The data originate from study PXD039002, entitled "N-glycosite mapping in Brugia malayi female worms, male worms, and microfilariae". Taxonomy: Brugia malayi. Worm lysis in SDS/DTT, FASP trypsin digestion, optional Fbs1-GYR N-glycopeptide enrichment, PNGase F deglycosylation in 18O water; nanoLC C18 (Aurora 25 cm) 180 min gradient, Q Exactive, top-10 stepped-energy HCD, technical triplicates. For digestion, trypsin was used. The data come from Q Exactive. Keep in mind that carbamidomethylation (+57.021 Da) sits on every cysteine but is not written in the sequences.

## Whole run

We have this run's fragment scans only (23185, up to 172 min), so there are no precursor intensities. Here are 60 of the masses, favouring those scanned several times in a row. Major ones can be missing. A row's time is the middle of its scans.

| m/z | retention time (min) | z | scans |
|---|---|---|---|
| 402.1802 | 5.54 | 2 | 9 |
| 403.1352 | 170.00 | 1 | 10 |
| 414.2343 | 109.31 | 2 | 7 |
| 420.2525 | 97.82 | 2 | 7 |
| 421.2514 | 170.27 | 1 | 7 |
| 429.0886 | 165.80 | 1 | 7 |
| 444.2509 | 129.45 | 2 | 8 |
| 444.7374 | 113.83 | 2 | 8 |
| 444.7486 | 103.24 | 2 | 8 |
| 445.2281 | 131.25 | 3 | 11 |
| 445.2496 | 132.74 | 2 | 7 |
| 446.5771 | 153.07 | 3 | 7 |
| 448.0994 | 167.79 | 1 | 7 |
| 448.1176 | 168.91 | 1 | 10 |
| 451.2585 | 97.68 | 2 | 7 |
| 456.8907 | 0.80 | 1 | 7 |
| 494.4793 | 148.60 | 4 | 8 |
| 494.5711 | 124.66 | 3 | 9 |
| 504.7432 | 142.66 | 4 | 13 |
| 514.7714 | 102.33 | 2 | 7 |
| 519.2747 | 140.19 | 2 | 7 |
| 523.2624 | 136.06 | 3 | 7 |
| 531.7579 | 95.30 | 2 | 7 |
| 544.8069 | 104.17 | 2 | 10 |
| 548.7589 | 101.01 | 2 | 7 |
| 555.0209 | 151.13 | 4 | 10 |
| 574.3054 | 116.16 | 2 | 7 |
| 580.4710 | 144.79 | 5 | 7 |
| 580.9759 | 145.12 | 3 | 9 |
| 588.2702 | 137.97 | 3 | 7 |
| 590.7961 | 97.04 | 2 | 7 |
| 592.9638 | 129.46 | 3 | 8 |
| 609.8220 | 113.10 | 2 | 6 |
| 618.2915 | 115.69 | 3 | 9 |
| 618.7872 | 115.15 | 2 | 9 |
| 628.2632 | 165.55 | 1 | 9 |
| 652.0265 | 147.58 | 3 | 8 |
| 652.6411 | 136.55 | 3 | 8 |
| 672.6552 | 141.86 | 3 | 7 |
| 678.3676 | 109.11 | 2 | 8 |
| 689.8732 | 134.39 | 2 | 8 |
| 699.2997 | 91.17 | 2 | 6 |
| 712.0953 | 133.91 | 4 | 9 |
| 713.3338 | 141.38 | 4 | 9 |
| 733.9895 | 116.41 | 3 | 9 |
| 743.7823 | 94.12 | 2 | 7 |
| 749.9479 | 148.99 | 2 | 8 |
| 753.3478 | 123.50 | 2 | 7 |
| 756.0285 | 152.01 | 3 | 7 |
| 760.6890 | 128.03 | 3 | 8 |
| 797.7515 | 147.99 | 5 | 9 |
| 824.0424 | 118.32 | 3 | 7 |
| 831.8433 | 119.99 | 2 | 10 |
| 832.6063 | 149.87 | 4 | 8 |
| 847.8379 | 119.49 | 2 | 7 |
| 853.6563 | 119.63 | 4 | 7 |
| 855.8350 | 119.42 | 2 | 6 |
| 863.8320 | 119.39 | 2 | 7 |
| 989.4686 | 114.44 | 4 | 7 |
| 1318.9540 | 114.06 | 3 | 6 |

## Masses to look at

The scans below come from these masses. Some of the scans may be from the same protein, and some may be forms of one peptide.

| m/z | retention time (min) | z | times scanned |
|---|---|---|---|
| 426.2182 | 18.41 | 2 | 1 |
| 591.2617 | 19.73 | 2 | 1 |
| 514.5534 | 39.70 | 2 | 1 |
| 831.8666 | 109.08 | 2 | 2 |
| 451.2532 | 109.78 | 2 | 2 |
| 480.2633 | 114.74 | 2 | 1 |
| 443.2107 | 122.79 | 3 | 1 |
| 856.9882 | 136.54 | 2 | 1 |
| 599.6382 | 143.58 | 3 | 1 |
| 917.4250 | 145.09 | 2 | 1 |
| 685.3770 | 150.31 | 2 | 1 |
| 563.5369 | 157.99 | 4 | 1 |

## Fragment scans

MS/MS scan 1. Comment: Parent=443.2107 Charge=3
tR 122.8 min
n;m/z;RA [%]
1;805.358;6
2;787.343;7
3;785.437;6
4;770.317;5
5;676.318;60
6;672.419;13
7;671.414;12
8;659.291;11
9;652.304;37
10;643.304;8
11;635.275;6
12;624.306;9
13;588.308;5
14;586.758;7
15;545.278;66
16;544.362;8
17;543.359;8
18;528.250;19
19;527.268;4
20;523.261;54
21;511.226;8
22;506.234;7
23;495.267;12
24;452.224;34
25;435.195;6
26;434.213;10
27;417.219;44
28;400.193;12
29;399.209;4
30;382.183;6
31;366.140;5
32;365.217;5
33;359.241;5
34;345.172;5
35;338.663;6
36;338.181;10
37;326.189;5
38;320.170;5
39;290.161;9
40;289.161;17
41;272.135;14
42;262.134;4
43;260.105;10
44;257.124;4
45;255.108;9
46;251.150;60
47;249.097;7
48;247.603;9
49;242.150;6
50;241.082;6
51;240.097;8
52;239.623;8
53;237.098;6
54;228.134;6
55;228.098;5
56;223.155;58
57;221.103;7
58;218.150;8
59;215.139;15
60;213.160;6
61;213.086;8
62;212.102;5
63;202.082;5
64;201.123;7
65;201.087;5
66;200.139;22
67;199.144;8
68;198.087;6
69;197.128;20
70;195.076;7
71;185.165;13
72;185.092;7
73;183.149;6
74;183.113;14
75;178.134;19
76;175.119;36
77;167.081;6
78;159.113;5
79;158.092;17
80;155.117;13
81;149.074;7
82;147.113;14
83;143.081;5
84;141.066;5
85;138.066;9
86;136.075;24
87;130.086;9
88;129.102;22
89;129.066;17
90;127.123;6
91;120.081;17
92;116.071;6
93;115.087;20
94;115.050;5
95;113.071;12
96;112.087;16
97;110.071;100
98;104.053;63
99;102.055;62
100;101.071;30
Fragment assignments:
175.119: y(1)
289.161: y(2)
417.219: y(3)
545.278: y(4)
676.318: y(5)
338.663: y(5)²⁺
805.358: y(6)
251.150: b(2)
338.181: b(3)
452.224: b(4)
523.261: b(5)
262.134: b(5)²⁺
652.304: b(6)
158.092: y(1)-NH3
272.135: y(2)-NH3
399.209: y(3)-H2O
400.193: y(3)-NH3
527.268: y(4)-H2O
528.250: y(4)-NH3
659.291: y(5)-NH3
787.343: y(6)-H2O
320.170: b(3)-H2O
434.213: b(4)-H2O
435.195: b(4)-NH3
506.234: b(5)-NH3
635.275: b(6)-NH3
511.226: b(9)-H2O²⁺
223.155: a(2)
495.267: a(5)
624.306: a(6)
183.113: internal IS-H2O
201.087: internal AE
201.123: internal IS
202.082: internal SN
257.124: internal QQ
260.105: internal MQ
101.071: Q immonium
102.055: E immonium
104.053: M immonium
110.071: H immonium
112.087: R-NH3 immonium
Hits:
1. HISNAEMQQNR, 99%

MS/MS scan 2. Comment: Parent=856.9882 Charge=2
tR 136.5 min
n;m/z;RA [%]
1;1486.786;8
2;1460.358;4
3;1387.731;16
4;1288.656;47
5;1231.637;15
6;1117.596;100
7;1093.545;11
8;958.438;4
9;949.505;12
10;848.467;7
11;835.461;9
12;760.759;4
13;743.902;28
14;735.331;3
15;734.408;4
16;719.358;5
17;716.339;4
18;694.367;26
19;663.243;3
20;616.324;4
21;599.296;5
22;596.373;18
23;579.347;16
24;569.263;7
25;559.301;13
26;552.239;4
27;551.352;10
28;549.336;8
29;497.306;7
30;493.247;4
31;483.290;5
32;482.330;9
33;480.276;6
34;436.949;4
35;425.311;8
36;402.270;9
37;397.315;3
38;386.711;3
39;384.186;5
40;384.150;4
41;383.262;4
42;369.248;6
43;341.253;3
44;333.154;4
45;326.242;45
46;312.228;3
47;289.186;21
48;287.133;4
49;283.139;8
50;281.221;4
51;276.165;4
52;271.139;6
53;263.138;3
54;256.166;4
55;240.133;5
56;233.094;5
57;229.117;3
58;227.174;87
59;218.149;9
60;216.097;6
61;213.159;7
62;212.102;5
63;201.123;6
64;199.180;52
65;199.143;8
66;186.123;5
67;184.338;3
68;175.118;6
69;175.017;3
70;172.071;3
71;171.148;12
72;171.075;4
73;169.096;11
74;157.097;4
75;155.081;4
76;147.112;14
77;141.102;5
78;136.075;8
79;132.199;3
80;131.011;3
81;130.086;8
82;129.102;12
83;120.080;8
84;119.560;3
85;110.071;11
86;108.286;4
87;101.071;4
Fragment assignments:
147.112: y(1)
218.149: y(2)
289.186: y(3)
402.270: y(4)
549.336: y(5)
835.461: y(8)
949.505: y(9)
1117.596: y(11)
559.301: y(11)²⁺
1231.637: y(12)
616.324: y(12)²⁺
1288.656: y(13)
1387.731: y(14)
694.367: y(14)²⁺
1486.786: y(15)
743.902: y(15)²⁺
227.174: b(2)
326.242: b(3)
425.311: b(4)
482.330: b(5)
596.373: b(6)
129.102: y(1)-H2O
130.086: y(1)-NH3
201.123: y(2)-NH3
579.347: b(6)-NH3
199.180: a(2)
397.315: a(4)
848.467: p-NH3²⁺
141.102: internal PA-CO
157.097: internal VG
169.096: internal PA
171.148: internal VV-CO
172.071: internal GN
199.143: internal VV
212.102: internal NP
213.159: internal IV
216.097: internal NT
256.166: internal VVG
271.139: internal VGN
283.139: internal NPA
287.133: internal ANT
312.228: internal IVV
333.154: internal NAF
369.248: internal IVVG
384.186: internal PANT
569.263: internal PANTNA
120.080: F immonium
Hits:
1. IIVVGNPANTNAFIAAK, 99%

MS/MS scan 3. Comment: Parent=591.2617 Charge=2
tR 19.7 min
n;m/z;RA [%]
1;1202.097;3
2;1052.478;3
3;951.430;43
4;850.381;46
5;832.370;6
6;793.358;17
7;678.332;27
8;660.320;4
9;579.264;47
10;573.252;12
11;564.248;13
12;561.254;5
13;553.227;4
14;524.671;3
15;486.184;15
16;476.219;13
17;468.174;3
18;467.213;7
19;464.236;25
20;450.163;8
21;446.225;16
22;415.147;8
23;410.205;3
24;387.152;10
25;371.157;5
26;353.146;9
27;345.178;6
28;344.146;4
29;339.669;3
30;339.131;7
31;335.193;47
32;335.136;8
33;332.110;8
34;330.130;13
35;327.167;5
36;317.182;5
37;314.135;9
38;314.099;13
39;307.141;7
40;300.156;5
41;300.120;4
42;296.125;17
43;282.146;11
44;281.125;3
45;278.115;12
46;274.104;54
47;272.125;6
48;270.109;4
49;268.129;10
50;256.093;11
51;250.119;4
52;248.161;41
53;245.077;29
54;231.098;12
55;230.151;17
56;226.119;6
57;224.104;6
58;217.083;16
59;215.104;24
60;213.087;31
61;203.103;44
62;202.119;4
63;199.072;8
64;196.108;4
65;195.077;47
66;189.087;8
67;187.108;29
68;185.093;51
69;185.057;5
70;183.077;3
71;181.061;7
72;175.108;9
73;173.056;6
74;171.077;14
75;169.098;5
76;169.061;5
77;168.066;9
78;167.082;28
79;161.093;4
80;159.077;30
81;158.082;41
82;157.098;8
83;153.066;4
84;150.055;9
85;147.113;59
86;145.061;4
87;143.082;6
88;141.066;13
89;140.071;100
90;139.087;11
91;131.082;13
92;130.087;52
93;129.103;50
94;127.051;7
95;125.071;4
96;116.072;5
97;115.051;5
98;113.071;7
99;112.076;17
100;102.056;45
Fragment assignments:
147.113: y(1)
248.161: y(2)
335.193: y(3)
464.236: y(4)
579.264: y(5)
678.332: y(6)
339.669: y(6)²⁺
793.358: y(7)
850.381: y(8)
951.430: y(9)
476.219: y(9)²⁺
1052.478: y(10)
231.098: b(2)
129.103: y(1)-H2O
130.087: y(1)-NH3
230.151: y(2)-H2O
317.182: y(3)-H2O
446.225: y(4)-H2O
561.254: y(5)-H2O
660.320: y(6)-H2O
832.370: y(8)-H2O
467.213: y(9)-H2O²⁺
213.087: b(2)-H2O
314.135: b(3)-H2O
371.157: b(4)-H2O
486.184: b(5)-H2O
102.056: a(1)
203.103: a(2)
131.082: internal TG-CO
141.066: internal TG-H2O
145.061: internal GD-CO
159.077: internal TG
161.093: internal ST-CO
171.077: internal ST-H2O
173.056: internal GD
187.108: internal DV-CO
189.087: internal ST
199.072: internal ES-H2O
215.104: internal DV
217.083: internal ES
245.077: internal DE
256.093: internal TGD-H2O
272.125: internal GDV
274.104: internal TGD
314.099: internal DES-H2O
330.130: internal DVD
332.110: internal DES
344.146: internal VDE
387.152: internal GDVD
Hits:
1. ETTGDVDESTK, 99%

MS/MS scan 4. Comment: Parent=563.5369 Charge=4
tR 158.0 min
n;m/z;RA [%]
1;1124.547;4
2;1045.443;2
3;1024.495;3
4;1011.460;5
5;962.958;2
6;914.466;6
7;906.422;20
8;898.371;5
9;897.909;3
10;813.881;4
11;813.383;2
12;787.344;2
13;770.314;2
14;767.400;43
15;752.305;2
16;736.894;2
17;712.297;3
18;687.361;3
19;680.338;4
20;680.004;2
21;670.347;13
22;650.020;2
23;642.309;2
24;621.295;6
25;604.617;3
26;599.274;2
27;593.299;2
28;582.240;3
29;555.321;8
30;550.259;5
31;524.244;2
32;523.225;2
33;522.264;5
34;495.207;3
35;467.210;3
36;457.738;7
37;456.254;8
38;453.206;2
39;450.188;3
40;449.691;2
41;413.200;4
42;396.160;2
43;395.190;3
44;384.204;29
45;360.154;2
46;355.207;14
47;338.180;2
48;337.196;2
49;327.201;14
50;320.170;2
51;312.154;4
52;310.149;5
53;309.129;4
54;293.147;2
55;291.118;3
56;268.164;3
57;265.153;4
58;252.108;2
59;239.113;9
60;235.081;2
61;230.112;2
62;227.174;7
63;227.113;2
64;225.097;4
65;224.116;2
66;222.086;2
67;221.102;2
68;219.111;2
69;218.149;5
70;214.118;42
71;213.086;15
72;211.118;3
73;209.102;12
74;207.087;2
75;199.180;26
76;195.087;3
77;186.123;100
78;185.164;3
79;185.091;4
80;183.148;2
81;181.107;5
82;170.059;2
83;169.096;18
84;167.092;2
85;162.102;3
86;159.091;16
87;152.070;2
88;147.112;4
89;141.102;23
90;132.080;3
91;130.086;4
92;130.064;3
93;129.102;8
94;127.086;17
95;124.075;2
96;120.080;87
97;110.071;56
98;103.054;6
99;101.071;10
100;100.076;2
Fragment assignments:
147.112: y(1)
218.149: y(2)
355.207: y(3)
456.254: y(4)
555.321: y(5)
670.347: y(6)
767.400: y(7)
384.204: y(7)²⁺
914.466: y(8)
457.738: y(8)²⁺
813.383: y(15)²⁺
906.422: y(16)²⁺
604.617: y(16)³⁺
962.958: y(17)²⁺
642.309: y(17)³⁺
680.004: y(18)³⁺
214.118: b(2)
327.201: b(3)
129.102: y(1)-H2O
130.086: y(1)-NH3
337.196: y(3)-H2O
338.180: y(3)-NH3
897.909: y(16)-NH3²⁺
186.123: a(2)
181.107: internal HA-CO
185.091: internal PD-CO
199.180: internal II-CO
207.087: internal HS-H2O
209.102: internal HA
211.118: internal TH-CO
213.086: internal PD
221.102: internal TH-H2O
225.097: internal HS
227.174: internal II
230.112: internal TQ
239.113: internal TH
252.108: internal NH
309.129: internal GNH
310.149: internal THA
312.154: internal PDV
360.154: internal FPD
396.160: internal GNHS
413.200: internal PDVT
453.206: internal DVTH
495.207: internal WGNH
550.259: internal PDVTH
621.295: internal PDVTHA
101.071: Q immonium
110.071: H immonium
120.080: F immonium
159.091: W immonium
680.338: y(18)³⁺ 13C
813.881: y(15)²⁺ 13C
Hits:
1. NVIIWGNHSSTQFPDVTHAK, 99%

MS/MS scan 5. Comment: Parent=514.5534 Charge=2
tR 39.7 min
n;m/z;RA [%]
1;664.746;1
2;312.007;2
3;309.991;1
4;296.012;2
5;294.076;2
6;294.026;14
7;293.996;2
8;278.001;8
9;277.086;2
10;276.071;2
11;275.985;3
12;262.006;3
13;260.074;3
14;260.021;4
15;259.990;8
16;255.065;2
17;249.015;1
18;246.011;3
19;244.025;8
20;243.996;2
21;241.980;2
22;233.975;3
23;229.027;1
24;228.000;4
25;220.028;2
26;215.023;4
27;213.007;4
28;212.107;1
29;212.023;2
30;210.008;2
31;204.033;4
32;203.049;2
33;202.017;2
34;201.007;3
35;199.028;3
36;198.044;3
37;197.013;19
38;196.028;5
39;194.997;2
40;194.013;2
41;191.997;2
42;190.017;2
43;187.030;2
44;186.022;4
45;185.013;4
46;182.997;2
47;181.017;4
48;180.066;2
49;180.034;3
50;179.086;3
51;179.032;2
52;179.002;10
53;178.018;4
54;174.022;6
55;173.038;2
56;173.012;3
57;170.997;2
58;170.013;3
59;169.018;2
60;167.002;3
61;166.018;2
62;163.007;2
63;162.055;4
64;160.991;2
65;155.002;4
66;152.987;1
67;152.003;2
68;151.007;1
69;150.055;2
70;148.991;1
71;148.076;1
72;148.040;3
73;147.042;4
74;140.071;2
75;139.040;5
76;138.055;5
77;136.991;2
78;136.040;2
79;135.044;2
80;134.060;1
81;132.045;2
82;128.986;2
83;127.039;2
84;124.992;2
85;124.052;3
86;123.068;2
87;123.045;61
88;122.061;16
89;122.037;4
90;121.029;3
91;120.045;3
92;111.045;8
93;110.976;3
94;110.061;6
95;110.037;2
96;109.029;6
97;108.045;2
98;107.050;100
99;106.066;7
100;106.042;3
Fragment assignments: none made
Hits: no confident match

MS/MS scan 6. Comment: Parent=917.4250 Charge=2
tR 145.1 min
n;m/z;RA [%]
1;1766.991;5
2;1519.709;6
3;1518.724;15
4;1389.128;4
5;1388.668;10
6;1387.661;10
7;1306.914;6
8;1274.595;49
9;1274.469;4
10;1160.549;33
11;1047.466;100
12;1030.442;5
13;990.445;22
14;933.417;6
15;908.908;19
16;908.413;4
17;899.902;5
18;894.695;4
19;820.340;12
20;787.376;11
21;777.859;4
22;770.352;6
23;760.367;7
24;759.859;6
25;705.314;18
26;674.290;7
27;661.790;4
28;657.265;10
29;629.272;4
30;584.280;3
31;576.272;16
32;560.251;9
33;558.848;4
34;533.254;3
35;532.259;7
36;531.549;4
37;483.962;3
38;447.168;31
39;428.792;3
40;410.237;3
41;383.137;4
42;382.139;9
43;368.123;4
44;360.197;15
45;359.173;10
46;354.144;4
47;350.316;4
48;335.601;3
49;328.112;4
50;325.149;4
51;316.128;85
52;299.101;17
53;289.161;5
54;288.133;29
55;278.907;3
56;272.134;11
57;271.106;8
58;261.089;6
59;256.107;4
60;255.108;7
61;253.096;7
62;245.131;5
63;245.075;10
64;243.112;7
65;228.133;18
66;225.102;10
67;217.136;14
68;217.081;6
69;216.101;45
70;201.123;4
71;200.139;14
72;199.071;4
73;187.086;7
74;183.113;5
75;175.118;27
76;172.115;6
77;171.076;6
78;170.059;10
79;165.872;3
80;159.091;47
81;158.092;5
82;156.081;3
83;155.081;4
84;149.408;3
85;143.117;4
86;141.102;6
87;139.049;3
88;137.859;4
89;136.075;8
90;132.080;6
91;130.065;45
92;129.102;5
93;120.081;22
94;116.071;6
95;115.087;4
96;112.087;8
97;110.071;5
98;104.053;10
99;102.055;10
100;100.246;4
Fragment assignments:
175.118: y(1)
289.161: y(2)
360.197: y(3)
576.272: y(5)
705.314: y(6)
820.340: y(7)
933.417: y(8)
990.445: y(9)
1047.466: y(10)
1160.549: y(11)
1274.595: y(12)
1518.724: y(14)
759.859: y(14)²⁺
316.128: b(2)
447.168: b(3)
560.251: b(4)
674.290: b(5)
787.376: b(6)
158.092: y(1)-NH3
272.134: y(2)-NH3
1030.442: y(10)-NH3
657.265: b(5)-NH3
770.352: b(6)-NH3
288.133: a(2)
532.259: a(4)
908.413: p-H2O²⁺
908.908: p-NH3²⁺
199.071: internal ES-H2O
200.139: internal IN-CO
217.081: internal ES
217.136: internal MI-CO
228.133: internal IN
245.075: internal DE
245.131: internal MI
261.089: internal EM
359.173: internal MIN
102.055: E immonium
104.053: M immonium
112.087: R-NH3 immonium
159.091: W immonium
760.367: y(14)²⁺ 13C
Hits:
1. WEMINIGGLDESEANR, 99%

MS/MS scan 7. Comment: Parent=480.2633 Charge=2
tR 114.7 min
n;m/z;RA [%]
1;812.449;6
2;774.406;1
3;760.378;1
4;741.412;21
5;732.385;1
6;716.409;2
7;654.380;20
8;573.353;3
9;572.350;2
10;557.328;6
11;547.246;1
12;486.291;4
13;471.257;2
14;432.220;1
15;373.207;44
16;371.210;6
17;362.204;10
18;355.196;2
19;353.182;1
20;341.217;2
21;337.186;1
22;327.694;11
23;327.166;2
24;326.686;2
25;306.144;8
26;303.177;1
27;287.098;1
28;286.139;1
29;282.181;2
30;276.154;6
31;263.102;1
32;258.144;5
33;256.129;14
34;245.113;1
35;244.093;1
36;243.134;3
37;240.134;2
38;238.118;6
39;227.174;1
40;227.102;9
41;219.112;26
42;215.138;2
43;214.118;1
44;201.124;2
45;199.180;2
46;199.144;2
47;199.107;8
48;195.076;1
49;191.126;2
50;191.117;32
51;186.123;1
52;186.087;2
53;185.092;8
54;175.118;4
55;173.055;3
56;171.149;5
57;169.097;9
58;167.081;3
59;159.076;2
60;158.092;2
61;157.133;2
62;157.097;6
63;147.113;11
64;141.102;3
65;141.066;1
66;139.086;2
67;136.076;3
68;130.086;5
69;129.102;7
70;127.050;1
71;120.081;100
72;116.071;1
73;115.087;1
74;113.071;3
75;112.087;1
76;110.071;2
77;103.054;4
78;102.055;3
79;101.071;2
Fragment assignments:
147.113: y(1)
276.154: y(2)
373.207: y(3)
486.291: y(4)
557.328: y(5)
654.380: y(6)
327.694: y(6)²⁺
741.412: y(7)
371.210: y(7)²⁺
812.449: y(8)
219.112: b(2)
306.144: b(3)
129.102: y(1)-H2O
130.086: y(1)-NH3
258.144: y(2)-H2O
355.196: y(3)-H2O
362.204: y(7)-H2O²⁺
191.117: a(2)
471.257: p-H2O²⁺
141.066: internal AS-H2O
141.102: internal PA-CO
157.097: internal SP-CO
159.076: internal AS
167.081: internal SP-H2O
169.097: internal PA
185.092: internal SP
199.107: internal PE-CO
227.102: internal PE
238.118: internal ASP-H2O
256.129: internal ASP
282.181: internal PAI
327.166: internal ASPA
102.055: E immonium
120.081: F immonium
Hits:
1. FASPAIPEK, 99%

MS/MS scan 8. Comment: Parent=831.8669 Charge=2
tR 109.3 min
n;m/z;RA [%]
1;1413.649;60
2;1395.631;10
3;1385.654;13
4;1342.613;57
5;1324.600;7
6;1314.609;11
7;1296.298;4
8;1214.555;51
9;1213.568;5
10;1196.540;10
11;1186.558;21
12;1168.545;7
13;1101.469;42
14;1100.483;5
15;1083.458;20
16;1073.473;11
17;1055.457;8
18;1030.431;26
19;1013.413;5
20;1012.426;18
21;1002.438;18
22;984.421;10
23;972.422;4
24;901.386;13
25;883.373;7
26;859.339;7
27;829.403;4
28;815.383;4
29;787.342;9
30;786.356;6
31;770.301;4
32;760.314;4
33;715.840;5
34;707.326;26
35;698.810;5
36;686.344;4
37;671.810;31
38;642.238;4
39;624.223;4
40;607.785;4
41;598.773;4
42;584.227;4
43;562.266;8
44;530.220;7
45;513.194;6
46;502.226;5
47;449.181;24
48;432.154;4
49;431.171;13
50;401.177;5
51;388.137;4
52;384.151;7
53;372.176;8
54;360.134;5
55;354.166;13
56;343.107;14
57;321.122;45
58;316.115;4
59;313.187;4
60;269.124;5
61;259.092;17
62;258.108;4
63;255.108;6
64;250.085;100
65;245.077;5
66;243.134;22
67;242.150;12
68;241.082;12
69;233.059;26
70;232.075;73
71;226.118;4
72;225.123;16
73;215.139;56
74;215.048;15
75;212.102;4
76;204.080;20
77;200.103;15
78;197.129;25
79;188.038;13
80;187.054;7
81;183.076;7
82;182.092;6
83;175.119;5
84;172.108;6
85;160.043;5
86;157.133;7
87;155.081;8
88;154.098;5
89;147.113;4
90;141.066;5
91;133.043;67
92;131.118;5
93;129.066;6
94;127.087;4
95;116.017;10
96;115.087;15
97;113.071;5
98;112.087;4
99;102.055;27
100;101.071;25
Fragment assignments:
250.085: y(2)
321.122: y(3)
449.181: y(4)
562.266: y(5)
243.134: b(2)
372.176: b(3)
786.356: b(6)
901.386: b(7)
1030.431: b(8)
1101.469: b(9)
1214.555: b(10)
607.785: b(10)²⁺
1342.613: b(11)
671.810: b(11)²⁺
1413.649: b(12)
707.326: b(12)²⁺
787.342: b(13)²⁺
232.075: y(2)-H2O
431.171: y(4)-H2O
432.154: y(4)-NH3
225.123: b(2)-H2O
354.166: b(3)-H2O
883.373: b(7)-H2O
1012.426: b(8)-H2O
1013.413: b(8)-NH3
1083.458: b(9)-H2O
1196.540: b(10)-H2O
598.773: b(10)-H2O²⁺
1324.600: b(11)-H2O
1395.631: b(12)-H2O
698.810: b(12)-NH3²⁺
102.055: a(1)
215.139: a(2)
1002.438: a(8)
1073.473: a(9)
1186.558: a(10)
1314.609: a(11)
1385.654: a(12)
172.108: internal QA-CO
200.103: internal QA
241.082: internal EE-H2O
242.150: internal LQ
245.077: internal DE
259.092: internal EE
313.187: internal ALQ
316.115: internal DEA
360.134: internal QAC
388.137: internal EEE
401.177: internal ERD
530.220: internal EERD
101.071: Q immonium
112.087: R-NH3 immonium
133.043: C(cam) immonium
Hits:
1. ELEEERDEALQACA, 99%

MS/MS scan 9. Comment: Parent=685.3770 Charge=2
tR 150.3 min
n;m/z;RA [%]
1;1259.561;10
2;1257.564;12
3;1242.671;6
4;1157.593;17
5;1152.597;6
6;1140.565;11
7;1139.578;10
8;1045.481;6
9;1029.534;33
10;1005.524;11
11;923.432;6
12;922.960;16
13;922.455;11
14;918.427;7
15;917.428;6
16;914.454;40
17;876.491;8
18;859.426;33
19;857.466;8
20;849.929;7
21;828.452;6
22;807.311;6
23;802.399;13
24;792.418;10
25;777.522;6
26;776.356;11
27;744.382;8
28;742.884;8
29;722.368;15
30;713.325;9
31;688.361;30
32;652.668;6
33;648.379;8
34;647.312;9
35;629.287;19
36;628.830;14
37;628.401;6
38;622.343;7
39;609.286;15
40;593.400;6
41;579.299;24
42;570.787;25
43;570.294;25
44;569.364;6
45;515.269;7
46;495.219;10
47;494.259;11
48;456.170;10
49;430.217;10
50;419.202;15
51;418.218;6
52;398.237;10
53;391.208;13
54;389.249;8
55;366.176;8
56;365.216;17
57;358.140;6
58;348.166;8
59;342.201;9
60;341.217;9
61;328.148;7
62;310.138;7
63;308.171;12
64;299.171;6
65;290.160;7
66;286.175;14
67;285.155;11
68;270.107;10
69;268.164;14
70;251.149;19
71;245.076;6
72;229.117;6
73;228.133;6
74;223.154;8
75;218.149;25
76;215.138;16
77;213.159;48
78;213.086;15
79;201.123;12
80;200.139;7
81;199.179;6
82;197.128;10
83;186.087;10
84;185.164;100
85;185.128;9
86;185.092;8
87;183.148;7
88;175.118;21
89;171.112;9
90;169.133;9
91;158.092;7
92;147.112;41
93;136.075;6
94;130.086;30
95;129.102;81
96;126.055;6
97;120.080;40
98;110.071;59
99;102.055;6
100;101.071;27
Fragment assignments:
147.112: y(1)
218.149: y(2)
365.216: y(3)
494.259: y(4)
609.286: y(5)
722.368: y(6)
859.426: y(7)
430.217: y(7)²⁺
1029.534: y(9)
515.269: y(9)²⁺
1157.593: y(10)
579.299: y(10)²⁺
628.830: y(11)²⁺
213.159: b(2)
341.217: b(3)
398.237: b(4)
648.379: b(6)
876.491: b(8)
1005.524: b(9)
1152.597: b(10)
129.102: y(1)-H2O
130.086: y(1)-NH3
200.139: y(2)-H2O
201.123: y(2)-NH3
1139.578: y(10)-H2O
1140.565: y(10)-NH3
570.294: y(10)-H2O²⁺
570.787: y(10)-NH3²⁺
185.164: a(2)
158.092: internal QG-CO
171.112: internal GL
186.087: internal QG
223.154: internal LH-CO
228.133: internal VQ
229.117: internal LD
245.076: internal DE
251.149: internal LH
285.155: internal VQG
299.171: internal QGL
308.171: internal GLH
366.176: internal HLD
495.219: internal HLDE
101.071: Q immonium
102.055: E immonium
110.071: H immonium
120.080: F immonium
Hits:
1. IVQGLHLDEFAK, 99%

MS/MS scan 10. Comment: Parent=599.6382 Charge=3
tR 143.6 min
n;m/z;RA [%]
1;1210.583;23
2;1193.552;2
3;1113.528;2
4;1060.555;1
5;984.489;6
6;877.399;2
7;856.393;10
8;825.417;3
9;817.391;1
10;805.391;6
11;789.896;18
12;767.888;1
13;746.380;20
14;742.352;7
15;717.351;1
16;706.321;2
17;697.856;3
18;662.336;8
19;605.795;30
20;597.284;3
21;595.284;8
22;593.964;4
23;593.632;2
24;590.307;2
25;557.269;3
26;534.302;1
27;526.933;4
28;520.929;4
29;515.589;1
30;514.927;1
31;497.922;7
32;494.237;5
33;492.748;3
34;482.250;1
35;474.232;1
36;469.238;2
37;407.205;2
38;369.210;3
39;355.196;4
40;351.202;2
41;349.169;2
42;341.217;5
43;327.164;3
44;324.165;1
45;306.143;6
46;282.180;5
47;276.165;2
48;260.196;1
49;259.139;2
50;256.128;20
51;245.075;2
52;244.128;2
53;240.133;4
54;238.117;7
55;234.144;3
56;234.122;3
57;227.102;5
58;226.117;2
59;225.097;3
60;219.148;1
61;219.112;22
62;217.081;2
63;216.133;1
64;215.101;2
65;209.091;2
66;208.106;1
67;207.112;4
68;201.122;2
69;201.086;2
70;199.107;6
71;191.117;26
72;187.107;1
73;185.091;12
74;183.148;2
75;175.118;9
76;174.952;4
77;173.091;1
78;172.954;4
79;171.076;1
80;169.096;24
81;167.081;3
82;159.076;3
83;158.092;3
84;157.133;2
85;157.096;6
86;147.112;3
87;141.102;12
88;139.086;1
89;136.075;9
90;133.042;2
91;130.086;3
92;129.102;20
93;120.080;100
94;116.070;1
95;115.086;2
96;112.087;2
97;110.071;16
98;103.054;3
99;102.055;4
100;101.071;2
Against scan 7, this peptide measures about 837.38 Da heavier. Shared peaks include scan 7's b(2) and b(3). Shifted by that mass, divided by the ion's charge: scan 7's y(1) to 984.489 (y(8) here), y(2) to 1113.528 (y(9) here), y(3) to 1210.583 (y(10) here), y(6)²⁺ to 746.380 (y(13)²⁺ here), y(7)²⁺ to 789.896 (y(14)²⁺ here).
Fragment assignments:
175.118: y(1)
276.165: y(2)
407.205: y(3)
494.237: y(4)
595.284: y(5)
742.352: y(6)
856.393: y(7)
984.489: y(8)
492.748: y(8)²⁺
1113.528: y(9)
557.269: y(9)²⁺
1210.583: y(10)
605.795: y(10)²⁺
662.336: y(11)²⁺
697.856: y(12)²⁺
746.380: y(13)²⁺
497.922: y(13)³⁺
789.896: y(14)²⁺
526.933: y(14)³⁺
825.417: y(15)²⁺
219.112: b(2)
306.143: b(3)
474.232: b(5)
158.092: y(1)-NH3
259.139: y(2)-NH3
1193.552: y(10)-NH3
597.284: y(10)-NH3²⁺
191.117: a(2)
593.632: p-H2O³⁺
593.964: p-NH3³⁺
141.102: internal PA-CO
157.096: internal SP-CO
159.076: internal AS
167.081: internal SP-H2O
169.096: internal PA
185.091: internal SP
199.107: internal PE-CO
209.091: internal PE-H2O
227.102: internal PE
238.117: internal ASP-H2O
256.128: internal ASP
282.180: internal PAI
327.164: internal ASPA
355.196: internal PEK
369.210: internal SPAI
469.238: internal PEKN
717.351: internal PEKNFT
102.055: E immonium
112.087: R-NH3 immonium
120.080: F immonium
Hits:
1. FASPAIPEKNFTSMTR, 99%

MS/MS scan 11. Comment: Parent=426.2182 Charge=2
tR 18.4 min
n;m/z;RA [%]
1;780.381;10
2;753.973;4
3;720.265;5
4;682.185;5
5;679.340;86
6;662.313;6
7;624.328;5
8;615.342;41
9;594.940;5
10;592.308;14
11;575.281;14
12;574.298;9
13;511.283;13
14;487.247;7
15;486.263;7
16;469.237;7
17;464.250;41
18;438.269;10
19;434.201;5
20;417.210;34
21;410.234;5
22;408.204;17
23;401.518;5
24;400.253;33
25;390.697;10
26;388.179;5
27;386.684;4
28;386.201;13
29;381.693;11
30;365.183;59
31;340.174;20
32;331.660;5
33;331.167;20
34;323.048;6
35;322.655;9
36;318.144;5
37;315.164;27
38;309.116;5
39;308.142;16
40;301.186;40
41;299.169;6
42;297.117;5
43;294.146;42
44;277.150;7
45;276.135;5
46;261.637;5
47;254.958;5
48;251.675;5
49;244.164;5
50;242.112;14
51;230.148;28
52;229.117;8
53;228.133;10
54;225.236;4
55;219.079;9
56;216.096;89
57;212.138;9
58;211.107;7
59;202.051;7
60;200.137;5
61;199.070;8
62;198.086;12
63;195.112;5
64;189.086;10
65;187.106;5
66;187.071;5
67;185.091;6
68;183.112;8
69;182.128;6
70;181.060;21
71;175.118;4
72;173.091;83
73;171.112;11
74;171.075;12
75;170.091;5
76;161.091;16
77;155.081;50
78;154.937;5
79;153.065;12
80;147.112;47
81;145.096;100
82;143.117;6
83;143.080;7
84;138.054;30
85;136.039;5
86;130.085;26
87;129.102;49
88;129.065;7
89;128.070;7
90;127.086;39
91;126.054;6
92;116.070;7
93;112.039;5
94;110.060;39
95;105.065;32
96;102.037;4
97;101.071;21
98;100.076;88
Fragment assignments:
147.112: y(1)
294.146: y(2)
365.183: y(3)
464.250: y(4)
592.308: y(5)
679.340: y(6)
340.174: y(6)²⁺
780.381: y(7)
390.697: y(7)²⁺
173.091: b(2)
388.179: b(4)
487.247: b(5)
129.102: y(1)-H2O
130.085: y(1)-NH3
230.148: y(2)-CH4SO
276.135: y(2)-H2O
301.186: y(3)-CH4SO
400.253: y(4)-CH4SO
575.281: y(5)-NH3
615.342: y(6)-CH4SO
662.313: y(6)-NH3
331.167: y(6)-H2O²⁺
331.660: y(6)-NH3²⁺
381.693: y(7)-H2O²⁺
155.081: b(2)-H2O
242.112: b(3)-H2O
469.237: b(5)-H2O
145.096: a(2)
417.210: p-H2O²⁺
143.117: internal VA-CO
161.091: internal TS-CO
171.075: internal TS-H2O
171.112: internal VA
189.086: internal TS
198.086: internal SQ-H2O
200.137: internal QV-CO
216.096: internal SQ
219.079: internal AM(+15.99)
228.133: internal QV
299.169: internal QVA
315.164: internal SQV
318.144: internal VAM(+15.99)
386.201: internal SQVA
101.071: Q immonium
Hits:
1. ATSQVAM(+15.99)K, 99%

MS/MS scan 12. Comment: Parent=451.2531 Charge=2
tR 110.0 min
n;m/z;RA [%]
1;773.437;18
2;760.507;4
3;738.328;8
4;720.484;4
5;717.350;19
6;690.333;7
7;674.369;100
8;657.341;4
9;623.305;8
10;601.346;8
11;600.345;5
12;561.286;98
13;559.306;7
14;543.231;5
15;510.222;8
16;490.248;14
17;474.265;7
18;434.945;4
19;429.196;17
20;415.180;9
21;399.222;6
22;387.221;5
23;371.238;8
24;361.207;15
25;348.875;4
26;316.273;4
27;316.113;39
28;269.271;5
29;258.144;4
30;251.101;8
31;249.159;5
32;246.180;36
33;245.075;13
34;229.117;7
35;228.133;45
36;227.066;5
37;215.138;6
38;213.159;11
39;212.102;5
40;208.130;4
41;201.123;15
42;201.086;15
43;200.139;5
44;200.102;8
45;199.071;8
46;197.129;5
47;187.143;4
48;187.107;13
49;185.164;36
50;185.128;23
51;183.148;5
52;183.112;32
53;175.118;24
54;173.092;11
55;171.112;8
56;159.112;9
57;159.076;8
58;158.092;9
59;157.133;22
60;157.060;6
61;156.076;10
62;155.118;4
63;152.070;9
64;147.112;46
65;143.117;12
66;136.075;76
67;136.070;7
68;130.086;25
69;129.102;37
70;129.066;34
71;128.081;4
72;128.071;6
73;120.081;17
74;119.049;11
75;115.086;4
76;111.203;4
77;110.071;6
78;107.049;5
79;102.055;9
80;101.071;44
Fragment assignments:
147.112: y(1)
246.180: y(2)
361.207: y(3)
490.248: y(4)
561.286: y(5)
674.369: y(6)
773.437: y(7)
387.221: y(7)²⁺
129.066: b(2)
228.133: b(3)
129.102: y(1)-H2O
130.086: y(1)-NH3
657.341: y(6)-NH3
101.071: a(2)
200.139: a(3)
316.113: internal AED
415.180: internal AEDV
429.196: internal IAED
102.055: E immonium
Hits:
1. GAVIAEDVK, 99%

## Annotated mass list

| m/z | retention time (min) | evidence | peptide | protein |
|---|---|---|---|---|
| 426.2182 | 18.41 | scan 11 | ATSQVAM(+15.99)K | bma-mdh-1 |
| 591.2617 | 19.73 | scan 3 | ETTGDVDESTK | Uncharacterized protein (A0A4E9FMT7) |
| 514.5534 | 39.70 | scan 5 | no label | - |
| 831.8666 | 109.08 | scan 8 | ELEEERDEALQACA | bma-mdh-1 |
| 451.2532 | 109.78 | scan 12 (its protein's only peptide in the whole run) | GAVIAEDVK | bma-seld-1 (rests on one peptide) |
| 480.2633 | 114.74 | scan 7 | FASPAIPEK | bma-mdh-1 |
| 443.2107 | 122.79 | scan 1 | HISNAEMQQNR | Uncharacterized protein (A0A4E9FMT7) |
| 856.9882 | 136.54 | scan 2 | IIVVGNPANTNAFIAAK | bma-mdh-1 |
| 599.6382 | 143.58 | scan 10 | FASPAIPEKNFTSMTR | bma-mdh-1 |
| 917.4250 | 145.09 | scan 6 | WEMINIGGLDESEANR | Uncharacterized protein (A0A4E9FMT7) |
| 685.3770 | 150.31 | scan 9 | IVQGLHLDEFAK | bma-mdh-1 |
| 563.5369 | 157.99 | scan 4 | NVIIWGNHSSTQFPDVTHAK | bma-mdh-1 |

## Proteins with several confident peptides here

- Scans 1, 3 and 6: 3 peptides of Uncharacterized protein (Bm10070, A0A4E9FMT7). These scans cover residues 82-97, 259-269 and 365-375 of its 377 residues.
- Scans 2, 4, 7, 8, 9, 10 and 11: 7 peptides of Malate dehydrogenase (bma-mdh-1, A0A0H5S0U1). These scans cover residues 130-162, 168-175, 185-204, 303-314 and 323-336 of its 336 residues.